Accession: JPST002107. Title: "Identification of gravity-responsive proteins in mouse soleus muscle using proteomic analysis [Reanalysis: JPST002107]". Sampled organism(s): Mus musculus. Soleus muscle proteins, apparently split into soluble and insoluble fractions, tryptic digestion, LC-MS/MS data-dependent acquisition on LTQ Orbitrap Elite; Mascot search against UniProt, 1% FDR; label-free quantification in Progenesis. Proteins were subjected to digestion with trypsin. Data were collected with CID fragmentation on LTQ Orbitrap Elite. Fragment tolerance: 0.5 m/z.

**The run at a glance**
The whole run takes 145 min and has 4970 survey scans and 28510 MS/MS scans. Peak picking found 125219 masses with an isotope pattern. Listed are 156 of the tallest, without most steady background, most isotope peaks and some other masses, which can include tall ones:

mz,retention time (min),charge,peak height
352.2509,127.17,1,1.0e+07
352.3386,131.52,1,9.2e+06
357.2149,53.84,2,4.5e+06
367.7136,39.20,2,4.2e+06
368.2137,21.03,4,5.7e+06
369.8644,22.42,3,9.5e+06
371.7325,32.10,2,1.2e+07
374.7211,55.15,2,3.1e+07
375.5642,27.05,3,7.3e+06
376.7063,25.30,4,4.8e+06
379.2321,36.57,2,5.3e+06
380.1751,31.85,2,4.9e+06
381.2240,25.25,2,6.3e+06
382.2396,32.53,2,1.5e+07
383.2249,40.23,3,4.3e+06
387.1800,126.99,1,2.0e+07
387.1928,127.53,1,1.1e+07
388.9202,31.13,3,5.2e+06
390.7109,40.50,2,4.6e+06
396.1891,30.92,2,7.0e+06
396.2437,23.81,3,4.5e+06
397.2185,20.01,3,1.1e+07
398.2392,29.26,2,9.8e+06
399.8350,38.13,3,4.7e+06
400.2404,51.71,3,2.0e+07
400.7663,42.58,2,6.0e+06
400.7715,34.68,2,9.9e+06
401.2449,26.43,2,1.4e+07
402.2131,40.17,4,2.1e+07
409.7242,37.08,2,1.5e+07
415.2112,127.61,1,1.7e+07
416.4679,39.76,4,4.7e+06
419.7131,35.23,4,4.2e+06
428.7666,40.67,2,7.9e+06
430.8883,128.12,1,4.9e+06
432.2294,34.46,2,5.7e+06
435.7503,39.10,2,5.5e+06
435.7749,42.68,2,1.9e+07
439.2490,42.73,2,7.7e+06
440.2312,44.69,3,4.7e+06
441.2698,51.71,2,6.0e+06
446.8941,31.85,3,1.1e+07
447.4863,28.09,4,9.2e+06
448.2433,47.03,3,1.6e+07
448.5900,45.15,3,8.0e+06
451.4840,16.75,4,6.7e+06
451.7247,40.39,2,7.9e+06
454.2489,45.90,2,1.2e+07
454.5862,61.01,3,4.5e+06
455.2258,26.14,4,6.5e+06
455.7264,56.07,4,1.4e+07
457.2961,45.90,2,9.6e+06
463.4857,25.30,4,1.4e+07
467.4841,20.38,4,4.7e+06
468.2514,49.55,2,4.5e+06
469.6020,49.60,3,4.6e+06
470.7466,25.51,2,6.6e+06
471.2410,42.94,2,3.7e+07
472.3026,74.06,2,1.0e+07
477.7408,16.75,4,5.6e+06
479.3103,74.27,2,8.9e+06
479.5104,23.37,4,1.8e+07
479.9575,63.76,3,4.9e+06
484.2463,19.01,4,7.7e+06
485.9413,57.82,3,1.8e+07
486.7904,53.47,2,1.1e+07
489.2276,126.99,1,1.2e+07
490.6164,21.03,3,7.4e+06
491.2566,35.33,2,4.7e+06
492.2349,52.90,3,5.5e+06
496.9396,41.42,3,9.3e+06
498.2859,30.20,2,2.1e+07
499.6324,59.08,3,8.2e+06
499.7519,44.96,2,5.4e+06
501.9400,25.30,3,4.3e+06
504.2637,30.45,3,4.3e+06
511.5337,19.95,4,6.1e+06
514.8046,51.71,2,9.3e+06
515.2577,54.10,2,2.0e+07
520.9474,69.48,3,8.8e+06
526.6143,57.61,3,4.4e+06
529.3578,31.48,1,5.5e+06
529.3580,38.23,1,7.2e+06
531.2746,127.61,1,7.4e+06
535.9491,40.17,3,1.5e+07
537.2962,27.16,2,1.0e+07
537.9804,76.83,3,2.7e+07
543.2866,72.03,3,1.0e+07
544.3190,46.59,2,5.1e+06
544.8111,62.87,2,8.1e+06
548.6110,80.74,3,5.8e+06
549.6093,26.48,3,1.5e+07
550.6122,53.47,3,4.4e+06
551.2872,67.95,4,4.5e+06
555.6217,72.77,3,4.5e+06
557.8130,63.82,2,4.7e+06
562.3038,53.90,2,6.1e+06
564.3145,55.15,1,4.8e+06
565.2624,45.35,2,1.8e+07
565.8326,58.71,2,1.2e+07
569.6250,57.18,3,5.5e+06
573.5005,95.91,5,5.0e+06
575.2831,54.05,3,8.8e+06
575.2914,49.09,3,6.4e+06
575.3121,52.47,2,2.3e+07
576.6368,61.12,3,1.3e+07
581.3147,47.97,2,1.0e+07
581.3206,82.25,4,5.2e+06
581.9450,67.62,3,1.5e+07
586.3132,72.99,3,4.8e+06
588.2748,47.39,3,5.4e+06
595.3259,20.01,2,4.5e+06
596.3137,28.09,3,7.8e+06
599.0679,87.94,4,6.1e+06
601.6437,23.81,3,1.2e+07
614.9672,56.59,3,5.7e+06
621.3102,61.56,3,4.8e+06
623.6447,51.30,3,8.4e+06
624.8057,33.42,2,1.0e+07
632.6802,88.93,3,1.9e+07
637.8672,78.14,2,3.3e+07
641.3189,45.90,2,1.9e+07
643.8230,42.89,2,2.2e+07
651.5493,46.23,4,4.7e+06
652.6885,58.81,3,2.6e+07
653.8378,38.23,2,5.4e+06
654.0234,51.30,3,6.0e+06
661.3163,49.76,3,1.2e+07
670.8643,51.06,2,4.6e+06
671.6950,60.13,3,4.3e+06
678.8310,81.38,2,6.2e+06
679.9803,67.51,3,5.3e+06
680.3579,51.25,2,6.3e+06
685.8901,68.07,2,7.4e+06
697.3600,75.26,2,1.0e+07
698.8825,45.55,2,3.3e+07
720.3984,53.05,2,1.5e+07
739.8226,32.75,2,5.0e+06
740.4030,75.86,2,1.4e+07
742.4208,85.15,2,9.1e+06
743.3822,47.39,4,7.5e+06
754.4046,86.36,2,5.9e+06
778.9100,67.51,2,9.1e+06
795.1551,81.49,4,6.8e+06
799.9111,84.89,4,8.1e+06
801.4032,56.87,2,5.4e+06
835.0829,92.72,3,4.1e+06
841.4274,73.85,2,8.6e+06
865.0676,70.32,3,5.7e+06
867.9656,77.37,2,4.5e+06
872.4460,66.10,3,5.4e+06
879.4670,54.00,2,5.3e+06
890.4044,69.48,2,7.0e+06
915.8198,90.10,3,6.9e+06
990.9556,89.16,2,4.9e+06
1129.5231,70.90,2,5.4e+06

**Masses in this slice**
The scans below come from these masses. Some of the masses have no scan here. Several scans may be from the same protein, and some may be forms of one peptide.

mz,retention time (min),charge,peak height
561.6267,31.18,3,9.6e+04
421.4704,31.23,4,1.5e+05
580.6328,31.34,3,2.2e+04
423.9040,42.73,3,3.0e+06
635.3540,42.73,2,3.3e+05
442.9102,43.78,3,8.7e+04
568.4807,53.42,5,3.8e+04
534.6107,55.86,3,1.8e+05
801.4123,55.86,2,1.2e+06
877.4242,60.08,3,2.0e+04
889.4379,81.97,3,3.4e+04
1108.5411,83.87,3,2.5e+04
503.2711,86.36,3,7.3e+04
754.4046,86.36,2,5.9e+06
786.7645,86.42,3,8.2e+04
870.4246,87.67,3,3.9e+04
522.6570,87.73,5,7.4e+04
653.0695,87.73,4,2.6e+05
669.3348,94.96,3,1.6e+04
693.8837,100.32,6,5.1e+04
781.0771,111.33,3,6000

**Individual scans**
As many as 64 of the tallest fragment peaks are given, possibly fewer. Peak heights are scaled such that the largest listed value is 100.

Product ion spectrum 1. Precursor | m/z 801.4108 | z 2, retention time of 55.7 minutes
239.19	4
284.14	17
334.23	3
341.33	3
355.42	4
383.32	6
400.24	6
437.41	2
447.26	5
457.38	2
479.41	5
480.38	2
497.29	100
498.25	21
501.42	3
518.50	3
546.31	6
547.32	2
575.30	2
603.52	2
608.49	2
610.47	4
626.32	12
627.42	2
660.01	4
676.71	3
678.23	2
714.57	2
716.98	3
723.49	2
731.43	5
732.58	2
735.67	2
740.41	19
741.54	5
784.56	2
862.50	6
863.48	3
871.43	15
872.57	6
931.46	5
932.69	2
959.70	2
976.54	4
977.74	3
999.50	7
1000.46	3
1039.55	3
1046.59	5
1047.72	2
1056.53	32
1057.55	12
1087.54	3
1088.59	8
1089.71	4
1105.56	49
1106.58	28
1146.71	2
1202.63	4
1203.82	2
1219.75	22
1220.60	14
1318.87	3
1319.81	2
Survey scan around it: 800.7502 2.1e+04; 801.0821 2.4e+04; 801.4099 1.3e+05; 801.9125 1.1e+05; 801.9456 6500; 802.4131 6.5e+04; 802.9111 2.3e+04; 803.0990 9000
Fragment ions:
y5 497.29
b10 1105.56
y10 1056.53
b10 M+1 1106.58
y11 1219.75
y5 M+1 498.25
y7 740.41
b3 284.14
y8 871.43
y11 M+1 1220.60
y10 M+1 1057.55
y6 626.32
b10-NH3 1088.59
y9 999.50
b8 862.50
b5 546.31
b4 383.32
y4 400.24
y8 M+1 872.57
y7 M+1 741.54
b7 731.43
y12++ 660.01
b9 976.54
b11 1202.63
a4 355.42
y11++ 610.47
b10-NH3 M+1 1089.71
y10-NH3 1039.55
a5 518.50
b10-H2O 1087.54
y9 M+1 1000.46
b8 M+1 863.48
b6 603.52
b5 M+1 547.32
b11 M+1 1203.82
y6 M+1 627.42
b7 M+1 732.58
Best candidate: VALVYGQMNEPPGAR (very high, 99%)
From: ATP synthase F(1) complex catalytic subunit beta, mitochondrial (Atp5f1b, P56480)

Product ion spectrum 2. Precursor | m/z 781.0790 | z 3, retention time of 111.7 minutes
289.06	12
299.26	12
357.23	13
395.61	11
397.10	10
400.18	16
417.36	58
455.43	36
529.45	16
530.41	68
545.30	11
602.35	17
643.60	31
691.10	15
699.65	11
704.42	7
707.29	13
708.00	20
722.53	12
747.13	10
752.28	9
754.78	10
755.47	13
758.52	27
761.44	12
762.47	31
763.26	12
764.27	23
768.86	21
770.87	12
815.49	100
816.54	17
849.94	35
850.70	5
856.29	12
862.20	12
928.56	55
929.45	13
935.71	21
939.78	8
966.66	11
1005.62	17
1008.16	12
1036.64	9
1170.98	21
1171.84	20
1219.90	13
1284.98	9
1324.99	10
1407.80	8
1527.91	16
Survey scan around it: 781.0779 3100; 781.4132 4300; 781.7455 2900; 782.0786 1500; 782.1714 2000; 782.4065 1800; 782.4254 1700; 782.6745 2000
Fragment ions:
y7 815.49
y4 530.41
y3 417.36
y8 928.56
b5 455.43
b16++ 849.94
y5 643.60
y13-H2O++ 762.47
y6 758.52
b14++ 764.27
b6 602.35
y7 M+1 816.54
b10++ or y9++ 529.45
y12++ or b13++ 707.29
a3 299.26
y18++ 1008.16
y2 289.06
b7 699.65
y11 or b12 1284.98
Best candidate: (cam)-VGIGAFPTEQINEIGDLLQNR (moderate, 70%)
From: Adenylosuccinate synthetase isozyme 1 (Adss1, P28650), if the peptide is right

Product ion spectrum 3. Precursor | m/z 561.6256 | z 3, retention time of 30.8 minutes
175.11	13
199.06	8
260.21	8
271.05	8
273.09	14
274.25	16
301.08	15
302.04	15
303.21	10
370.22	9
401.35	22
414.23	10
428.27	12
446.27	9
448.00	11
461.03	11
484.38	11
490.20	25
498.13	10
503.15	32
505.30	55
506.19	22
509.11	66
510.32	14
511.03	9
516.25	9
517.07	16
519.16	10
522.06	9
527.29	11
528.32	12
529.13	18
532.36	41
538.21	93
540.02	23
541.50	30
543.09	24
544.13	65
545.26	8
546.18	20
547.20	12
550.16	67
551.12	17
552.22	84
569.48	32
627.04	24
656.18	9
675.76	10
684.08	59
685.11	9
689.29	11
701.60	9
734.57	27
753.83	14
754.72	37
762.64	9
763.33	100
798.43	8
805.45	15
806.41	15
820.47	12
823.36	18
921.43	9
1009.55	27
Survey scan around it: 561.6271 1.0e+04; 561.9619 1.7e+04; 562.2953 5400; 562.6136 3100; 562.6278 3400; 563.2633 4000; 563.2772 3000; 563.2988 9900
Fragment ions:
y14++ 763.33
y15+++ 538.21
y14+++ 509.11
y12++ 684.08
y9++ 505.30
b15++ 754.72
y10++ 569.48
y13++ 734.57
y9 1009.55
y13+++ 490.20
y11++ 627.04
y3 401.35
b6 546.18
y1 175.11
y7++ or b13+++ 428.27
y5 701.60
y6 798.43
Best candidate: ASGTNDKPGGPHYILR (very high, 99%)
From: Delta-1-pyrroline-5-carboxylate dehydrogenase, mitochondrial (Aldh4a1, Q8CHT0)

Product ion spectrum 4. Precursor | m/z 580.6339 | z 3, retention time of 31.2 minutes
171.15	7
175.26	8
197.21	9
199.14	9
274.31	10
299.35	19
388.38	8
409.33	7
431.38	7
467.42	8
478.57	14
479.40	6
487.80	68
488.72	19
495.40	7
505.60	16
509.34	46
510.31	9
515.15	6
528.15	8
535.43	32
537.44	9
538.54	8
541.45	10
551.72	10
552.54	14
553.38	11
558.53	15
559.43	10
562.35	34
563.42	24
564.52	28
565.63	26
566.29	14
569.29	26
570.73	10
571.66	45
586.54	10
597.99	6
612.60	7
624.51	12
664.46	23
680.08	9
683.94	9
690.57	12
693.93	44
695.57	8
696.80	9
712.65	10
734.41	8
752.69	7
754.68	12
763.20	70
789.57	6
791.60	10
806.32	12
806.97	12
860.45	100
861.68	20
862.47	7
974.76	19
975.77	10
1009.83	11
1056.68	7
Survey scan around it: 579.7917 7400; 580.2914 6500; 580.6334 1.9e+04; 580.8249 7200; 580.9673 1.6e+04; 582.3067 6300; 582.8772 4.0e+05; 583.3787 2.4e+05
Compared with scan 3, this peptide measures about 57.02 Da heavier. Recurring here: that scan's y1, y9++, y10++, y12++, y13++, y14++ and y14+++.
Fragment ions:
y14++ 763.20
y14+++ 509.34
y4 564.52
y10++ 569.29
y9++ 505.60
y15++ 806.32
y12++ 683.94
y13++ 734.41
y1 175.26
Best candidate: (cam)-ASGTNDKPGGPHYILR (low, 55%)
From: Delta-1-pyrroline-5-carboxylate dehydrogenase, mitochondrial (Aldh4a1, Q8CHT0), if the peptide is right

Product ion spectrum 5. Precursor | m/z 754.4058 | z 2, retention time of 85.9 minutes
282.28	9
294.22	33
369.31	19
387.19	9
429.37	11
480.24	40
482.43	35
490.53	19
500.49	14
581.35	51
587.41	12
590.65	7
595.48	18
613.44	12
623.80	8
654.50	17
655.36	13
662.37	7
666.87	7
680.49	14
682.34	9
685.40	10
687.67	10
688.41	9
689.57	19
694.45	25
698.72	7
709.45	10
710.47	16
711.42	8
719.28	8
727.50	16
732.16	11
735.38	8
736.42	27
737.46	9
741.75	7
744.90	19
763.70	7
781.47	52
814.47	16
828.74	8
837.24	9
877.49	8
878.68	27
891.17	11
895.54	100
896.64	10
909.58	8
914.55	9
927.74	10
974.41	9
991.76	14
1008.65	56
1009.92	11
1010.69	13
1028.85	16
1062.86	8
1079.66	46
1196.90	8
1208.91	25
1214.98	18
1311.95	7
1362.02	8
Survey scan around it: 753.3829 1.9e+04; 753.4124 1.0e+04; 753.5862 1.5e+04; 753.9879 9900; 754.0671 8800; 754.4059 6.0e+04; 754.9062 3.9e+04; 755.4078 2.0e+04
Fragment ions:
y8 895.54
y9 1008.65
y7 781.47
y5 581.35
y10 1079.66
y4 480.24
b5-H2O 482.43
y2 294.22
y6 694.45
b6-H2O 595.48
y12++ 654.50
b8 814.47
b7 727.50
b7-NH3 710.47
b5 500.49
b10-H2O 1010.69
b6 613.44
b4 429.37
y8 M+1 896.64
b7-H2O 709.45
b9 927.74
b3-H2O 282.28
y8-H2O 877.49
b7-NH3 M+1 711.42
b9-H2O 909.58
Best candidate: LSVEALNSLTGEFK (very high, 99%)
From: Creatine kinase M-type (Ckm, P07310)

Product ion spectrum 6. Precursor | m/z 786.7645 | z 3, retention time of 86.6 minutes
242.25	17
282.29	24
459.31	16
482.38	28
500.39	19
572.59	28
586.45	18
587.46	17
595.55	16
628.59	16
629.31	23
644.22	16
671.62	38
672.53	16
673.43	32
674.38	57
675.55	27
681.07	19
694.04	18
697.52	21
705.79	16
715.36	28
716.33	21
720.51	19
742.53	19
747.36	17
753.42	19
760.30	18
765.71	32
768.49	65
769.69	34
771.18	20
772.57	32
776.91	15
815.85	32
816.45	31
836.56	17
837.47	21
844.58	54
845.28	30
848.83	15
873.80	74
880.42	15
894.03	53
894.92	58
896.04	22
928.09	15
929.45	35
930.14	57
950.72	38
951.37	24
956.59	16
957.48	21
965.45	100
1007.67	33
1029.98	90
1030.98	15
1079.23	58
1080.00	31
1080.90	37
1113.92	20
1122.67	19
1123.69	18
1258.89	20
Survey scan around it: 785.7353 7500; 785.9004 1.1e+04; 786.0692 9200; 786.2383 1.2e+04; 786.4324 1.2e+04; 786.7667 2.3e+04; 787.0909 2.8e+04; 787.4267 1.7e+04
Fragment ions:
y6 674.38
y15++ 844.58
y16++ 894.03
y17++ 950.72
b6 or y18+++ 671.62
y19++ 1080.90
y13++ 765.71
y14++ 815.85
y6 M+1 675.55
b9 957.48
y20+++ 753.42
b4 459.31
Best candidate: TPFLLVGTQIDLRDDPSTIEK (high, 85%)

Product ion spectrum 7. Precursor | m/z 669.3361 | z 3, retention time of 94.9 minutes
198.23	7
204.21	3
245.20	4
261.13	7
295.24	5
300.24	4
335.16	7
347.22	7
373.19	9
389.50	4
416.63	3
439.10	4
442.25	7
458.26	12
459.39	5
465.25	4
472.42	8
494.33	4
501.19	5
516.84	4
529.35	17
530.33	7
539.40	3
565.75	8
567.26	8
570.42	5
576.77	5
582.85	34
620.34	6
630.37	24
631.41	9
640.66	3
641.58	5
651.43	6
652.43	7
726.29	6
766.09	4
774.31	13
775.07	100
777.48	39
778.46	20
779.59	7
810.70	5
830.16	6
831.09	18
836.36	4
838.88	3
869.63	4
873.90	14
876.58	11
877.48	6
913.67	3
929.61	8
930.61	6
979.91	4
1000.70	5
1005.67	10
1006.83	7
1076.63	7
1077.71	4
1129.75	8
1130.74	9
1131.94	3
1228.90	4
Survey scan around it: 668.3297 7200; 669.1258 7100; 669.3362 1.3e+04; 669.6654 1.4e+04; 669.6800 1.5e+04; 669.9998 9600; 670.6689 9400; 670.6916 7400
Fragment ions:
y7 777.48
y16+++ 582.85
y6 630.37
y7 M+1 778.46
y5 529.35
y16++ 873.90
y14++ 774.31
y8 876.58
y9 1005.67
b10 1130.74
y6 M+1 631.41
y4 472.42
y12++ 652.43
y5 M+1 530.33
b2 261.13
y3 335.16
y10 1076.63
y9 M+1 1006.83
y15++ 830.16
y8 M+1 877.48
y10 M+1 1077.71
y2 204.21
Best candidate: FLSQ(-nh3)PFQVAEVFTGHMGK (moderate, 70%)
From: ATP synthase F(1) complex catalytic subunit beta, mitochondrial (Atp5f1b, P56480), if the peptide is right

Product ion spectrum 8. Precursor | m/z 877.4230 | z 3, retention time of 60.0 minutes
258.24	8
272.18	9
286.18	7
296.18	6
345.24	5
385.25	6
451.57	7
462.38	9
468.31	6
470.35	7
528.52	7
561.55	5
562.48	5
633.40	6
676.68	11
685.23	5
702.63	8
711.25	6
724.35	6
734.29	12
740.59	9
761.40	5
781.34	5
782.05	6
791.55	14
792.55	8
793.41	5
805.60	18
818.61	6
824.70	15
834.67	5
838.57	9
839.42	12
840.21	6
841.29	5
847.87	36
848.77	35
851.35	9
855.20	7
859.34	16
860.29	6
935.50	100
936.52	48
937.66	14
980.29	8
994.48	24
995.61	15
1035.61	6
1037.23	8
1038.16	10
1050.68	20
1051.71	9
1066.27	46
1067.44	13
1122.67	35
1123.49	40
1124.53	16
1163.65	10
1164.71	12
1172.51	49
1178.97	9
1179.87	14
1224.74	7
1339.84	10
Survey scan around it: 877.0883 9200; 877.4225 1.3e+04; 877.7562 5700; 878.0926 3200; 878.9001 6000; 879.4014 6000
Fragment ions:
y8 935.50
y8 M+1 936.52
b9 1123.49
y15++ 847.87
y9 1050.68
y21+++ 805.60
b9 M+1 1124.53
b13++ 734.29
b12++ 676.68
y10 1163.65
y9 M+1 1051.71
y7 838.57
y4 462.38
b14-H2O++ 782.05
y8++ 468.31
b18++ 1035.61
y6 724.35
b9++ 562.48
y5 561.55
Best candidate: TDLNHENLK(cm)GGDDLDPNYVLSSR (very low, 35%)
From: Creatine kinase M-type (Ckm, P07310), if the peptide is right

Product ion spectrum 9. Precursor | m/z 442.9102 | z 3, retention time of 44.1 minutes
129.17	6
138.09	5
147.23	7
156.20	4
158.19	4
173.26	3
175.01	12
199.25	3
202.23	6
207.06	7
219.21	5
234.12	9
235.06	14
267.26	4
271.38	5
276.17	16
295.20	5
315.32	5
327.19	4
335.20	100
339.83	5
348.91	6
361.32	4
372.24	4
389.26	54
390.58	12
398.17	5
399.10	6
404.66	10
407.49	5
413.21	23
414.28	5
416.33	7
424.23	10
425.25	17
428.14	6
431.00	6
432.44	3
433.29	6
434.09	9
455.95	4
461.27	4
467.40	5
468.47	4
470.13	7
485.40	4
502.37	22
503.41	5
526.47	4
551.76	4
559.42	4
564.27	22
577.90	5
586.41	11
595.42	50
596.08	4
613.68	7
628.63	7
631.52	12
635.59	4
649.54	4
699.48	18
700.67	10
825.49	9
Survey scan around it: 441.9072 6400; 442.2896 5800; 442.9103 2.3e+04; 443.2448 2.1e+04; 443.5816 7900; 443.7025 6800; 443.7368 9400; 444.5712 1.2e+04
Fragment ions:
y3 389.26
y9++ 595.42
b6++ 413.21
y4 502.37
y2 276.17
b2 235.06
y1 175.01
y5 631.52
y9-H2O++ 586.41
b6-NH3++ or b6-H2O++ 404.66
b6 825.49
y4 M+1 503.41
b8++ 526.47
Best candidate: HPK(cam)FEEILTR (low, 45%); alternatively HPKFE(cam)EILTR (very low, 25%)
The doubt is over which residue is modified.
From: Creatine kinase M-type (Ckm, P07310), if the peptide is right

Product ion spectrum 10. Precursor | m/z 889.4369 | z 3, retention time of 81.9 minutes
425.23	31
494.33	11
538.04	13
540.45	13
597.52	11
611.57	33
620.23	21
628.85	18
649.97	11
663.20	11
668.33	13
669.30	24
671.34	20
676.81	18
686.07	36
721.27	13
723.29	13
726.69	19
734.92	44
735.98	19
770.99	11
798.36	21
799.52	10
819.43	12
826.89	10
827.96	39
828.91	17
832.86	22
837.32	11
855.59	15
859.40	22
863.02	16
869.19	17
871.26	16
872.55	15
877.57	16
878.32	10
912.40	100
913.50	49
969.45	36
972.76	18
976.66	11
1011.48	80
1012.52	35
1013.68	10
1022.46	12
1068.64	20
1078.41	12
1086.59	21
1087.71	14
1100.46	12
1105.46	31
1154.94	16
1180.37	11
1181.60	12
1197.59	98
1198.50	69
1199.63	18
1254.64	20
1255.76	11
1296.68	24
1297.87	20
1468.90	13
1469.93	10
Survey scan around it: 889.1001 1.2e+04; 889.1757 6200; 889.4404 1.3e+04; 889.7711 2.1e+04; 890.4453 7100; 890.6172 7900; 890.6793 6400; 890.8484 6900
Fragment ions:
y7 912.40
y9 1197.59
y8 1011.48
y9 M+1 1198.50
y7 M+1 913.50
b11++ 686.07
y8 M+1 1012.52
y3 425.23
y10 1296.68
y5 669.30
y6 798.36
b10-H2O++ 620.23
y10 M+1 1297.87
y15++ 972.76
b11-H2O++ 676.81
b6 723.29
b13-H2O++ or b7-H2O 819.43
b4 494.33
b7 837.32
y6 M+1 799.52
Best candidate: GIWHNDNK(cm)SFLVWVNEEDHLR (very low, 35%)
From: Creatine kinase M-type (Ckm, P07310), if the peptide is right

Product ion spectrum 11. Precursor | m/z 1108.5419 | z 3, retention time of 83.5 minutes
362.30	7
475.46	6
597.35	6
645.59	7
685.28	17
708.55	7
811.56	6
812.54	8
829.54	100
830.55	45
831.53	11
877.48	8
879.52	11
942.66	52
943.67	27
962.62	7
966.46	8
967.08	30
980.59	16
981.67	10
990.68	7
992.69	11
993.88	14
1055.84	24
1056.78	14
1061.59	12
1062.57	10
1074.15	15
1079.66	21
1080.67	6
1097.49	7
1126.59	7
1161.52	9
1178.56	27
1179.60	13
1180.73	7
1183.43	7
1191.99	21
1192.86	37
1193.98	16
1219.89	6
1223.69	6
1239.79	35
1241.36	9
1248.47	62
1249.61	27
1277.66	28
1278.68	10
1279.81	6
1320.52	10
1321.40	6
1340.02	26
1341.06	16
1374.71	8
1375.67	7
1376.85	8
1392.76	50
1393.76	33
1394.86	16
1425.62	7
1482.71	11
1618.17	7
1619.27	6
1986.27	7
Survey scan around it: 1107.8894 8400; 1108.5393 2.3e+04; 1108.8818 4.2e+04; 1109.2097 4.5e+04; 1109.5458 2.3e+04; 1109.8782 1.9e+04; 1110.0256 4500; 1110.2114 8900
Fragment ions:
y8 829.54
b23++ 1248.47
y9 942.66
b14 1392.76
y8 M+1 830.55
y11 1192.86
b14 M+1 1393.76
b13 1277.66
b12 1178.56
y9 M+1 943.67
y12 1340.02
y10 1055.84
b11 1079.66
b22++ 1191.99
b7 685.28
b10 980.59
y12 M+1 1341.06
y11 M+1 1193.98
y10 M+1 1056.78
y28+++ 993.88
b12 M+1 1179.60
b11-H2O 1061.59
b9 879.52
b13 M+1 1278.68
y24++ 1320.52
b10 M+1 981.67
b12-NH3 1161.52
y8-NH3 812.54
b14-H2O 1374.71
y17++ 966.46
b27++ 1425.62
b10-H2O 962.62
y3 362.30
y14 1618.17
y6 645.59
y4 475.46
y8-H2O 811.56
y14 M+1 1619.27
b11 M+1 1080.67
Best candidate: C(cam)QGGNN(-nh3)AGHTVVVDGKEYDFHLLPSGIINTK (very low, 25%); alternatively C(cam)QGGN(-nh3)NAGHTVVVDGKEYDFHLLPSGIINTK (very low, 25%); alternatively C(cam)Q(-nh3)GGNNAGHTVVVDGKEYDFHLLPSGIINTK (very low, 20%)
The doubt is over which residue is modified.
From: Adenylosuccinate synthetase isozyme 1 (Adss1, P28650), if the peptide is right

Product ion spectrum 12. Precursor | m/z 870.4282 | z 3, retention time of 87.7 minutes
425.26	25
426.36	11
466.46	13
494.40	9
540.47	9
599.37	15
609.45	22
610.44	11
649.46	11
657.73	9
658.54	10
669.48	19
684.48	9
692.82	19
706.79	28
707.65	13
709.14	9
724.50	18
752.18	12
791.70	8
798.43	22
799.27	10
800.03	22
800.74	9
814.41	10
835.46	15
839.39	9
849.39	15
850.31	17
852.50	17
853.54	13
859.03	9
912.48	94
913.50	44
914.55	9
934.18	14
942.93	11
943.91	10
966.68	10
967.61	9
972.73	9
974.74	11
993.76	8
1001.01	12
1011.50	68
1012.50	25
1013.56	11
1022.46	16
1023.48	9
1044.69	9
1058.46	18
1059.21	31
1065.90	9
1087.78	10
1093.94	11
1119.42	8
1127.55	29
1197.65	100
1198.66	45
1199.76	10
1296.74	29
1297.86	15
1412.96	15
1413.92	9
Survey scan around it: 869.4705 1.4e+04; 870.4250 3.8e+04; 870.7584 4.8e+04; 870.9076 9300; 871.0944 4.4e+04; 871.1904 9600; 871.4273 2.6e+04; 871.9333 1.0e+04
Fragment ions:
y9 1197.65
y7 912.48
y8 1011.50
y9 M+1 1198.66
y7 M+1 913.50
y10 1296.74
y8 M+1 1012.50
y3 425.26
b5 609.45
y6 798.43
b13++ 800.03
y5 669.48
b6 724.50
y17++ 1058.46
b12 1412.96
y10 M+1 1297.86
b14++ 849.39
y16++ 1001.01
b5 M+1 610.44
b8 966.68
y6 M+1 799.27
b12 M+1 1413.92
b11++ 657.73
b4 494.40
y4 540.47
Best candidate: GIWHN(deam)DNKSFLVWVNEEDHLR (high, 90%); alternatively GIWHNDN(deam)KSFLVWVNEEDHLR (very low, 5%)
The doubt is over which residue is modified.
From: Creatine kinase M-type (Ckm, P07310)

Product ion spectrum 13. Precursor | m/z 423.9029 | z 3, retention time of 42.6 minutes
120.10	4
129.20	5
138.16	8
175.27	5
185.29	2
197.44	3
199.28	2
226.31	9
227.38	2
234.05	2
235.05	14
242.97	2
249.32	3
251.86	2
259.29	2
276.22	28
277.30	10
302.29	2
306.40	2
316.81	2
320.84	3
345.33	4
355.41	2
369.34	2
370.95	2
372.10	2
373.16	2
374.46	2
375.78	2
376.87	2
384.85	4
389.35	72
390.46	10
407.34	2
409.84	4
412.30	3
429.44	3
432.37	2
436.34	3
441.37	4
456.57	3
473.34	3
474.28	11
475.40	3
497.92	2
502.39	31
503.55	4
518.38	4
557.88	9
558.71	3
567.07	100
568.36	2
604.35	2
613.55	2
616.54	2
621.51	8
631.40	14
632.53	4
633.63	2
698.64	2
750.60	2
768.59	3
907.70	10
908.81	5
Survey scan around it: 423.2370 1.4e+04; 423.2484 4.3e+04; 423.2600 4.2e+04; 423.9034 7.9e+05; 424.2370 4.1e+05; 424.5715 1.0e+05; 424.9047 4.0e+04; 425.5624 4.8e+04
Fragment ions:
y9++ 567.07
y3 389.35
y4 502.39
y2 276.22
y5 631.40
b2 235.05
y3 M+1 390.46
y7 907.70
y9-H2O++ 557.88
y7 M+1 908.81
y1 175.27
y8++ 518.38
y5 M+1 632.53
b3-H2O 345.33
F immonium 120.10
b6++ 384.85
y4 M+1 503.55
b7++ 441.37
b6 768.59
Best candidate: HPKFEEILTR (very high, 99%)
From: Creatine kinase M-type (Ckm, P07310)

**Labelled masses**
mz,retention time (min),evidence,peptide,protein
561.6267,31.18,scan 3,ASGTNDKPGGPHYILR,Aldh4a1
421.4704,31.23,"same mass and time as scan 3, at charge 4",ASGTNDKPGGPHYILR,Aldh4a1
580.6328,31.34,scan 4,(cam)-ASGTNDKPGGPHYILR (uncertain),"Aldh4a1, if the peptide is right"
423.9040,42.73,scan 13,HPKFEEILTR,Ckm
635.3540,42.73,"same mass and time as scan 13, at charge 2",HPKFEEILTR,Ckm
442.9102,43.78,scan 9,HPK(cam)FEEILTR (only a guess),"Ckm, if the peptide is right"
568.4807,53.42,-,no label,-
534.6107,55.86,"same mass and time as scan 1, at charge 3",VALVYGQMNEPPGAR,Atp5f1b
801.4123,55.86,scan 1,VALVYGQMNEPPGAR,Atp5f1b
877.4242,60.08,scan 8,TDLNHENLK(cm)GGDDLDPNYVLSSR (only a guess),"Ckm, if the peptide is right"
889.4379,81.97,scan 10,GIWHNDNK(cm)SFLVWVNEEDHLR (only a guess),"Ckm, if the peptide is right"
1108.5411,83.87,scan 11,C(cam)QGGNN(-nh3)AGHTVVVDGKEYDFHLLPSGIINTK (only a guess),"Adss1, if the peptide is right"
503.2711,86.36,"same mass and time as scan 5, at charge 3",LSVEALNSLTGEFK,Ckm
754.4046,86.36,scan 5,LSVEALNSLTGEFK,Ckm
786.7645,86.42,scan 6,TPFLLVGTQIDLRDDPSTIEK,-
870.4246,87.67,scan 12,GIWHN(deam)DNKSFLVWVNEEDHLR (site uncertain),Ckm
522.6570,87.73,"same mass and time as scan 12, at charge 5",GIWHN(deam)DNKSFLVWVNEEDHLR (site uncertain),Ckm
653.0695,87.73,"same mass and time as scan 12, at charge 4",GIWHN(deam)DNKSFLVWVNEEDHLR (site uncertain),Ckm
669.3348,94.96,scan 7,FLSQ(-nh3)PFQVAEVFTGHMGK (uncertain),"Atp5f1b, if the peptide is right"
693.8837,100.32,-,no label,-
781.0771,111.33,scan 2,(cam)-VGIGAFPTEQINEIGDLLQNR (uncertain),"Adss1, if the peptide is right"

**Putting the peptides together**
- Scans 5, 12 and 13: 3 peptides of Creatine kinase M-type (Ckm, P07310). These scans cover residues 157-170, 216-236 and 305-314 of its 381 residues. Scans 8, 9 and 10 may belong here too.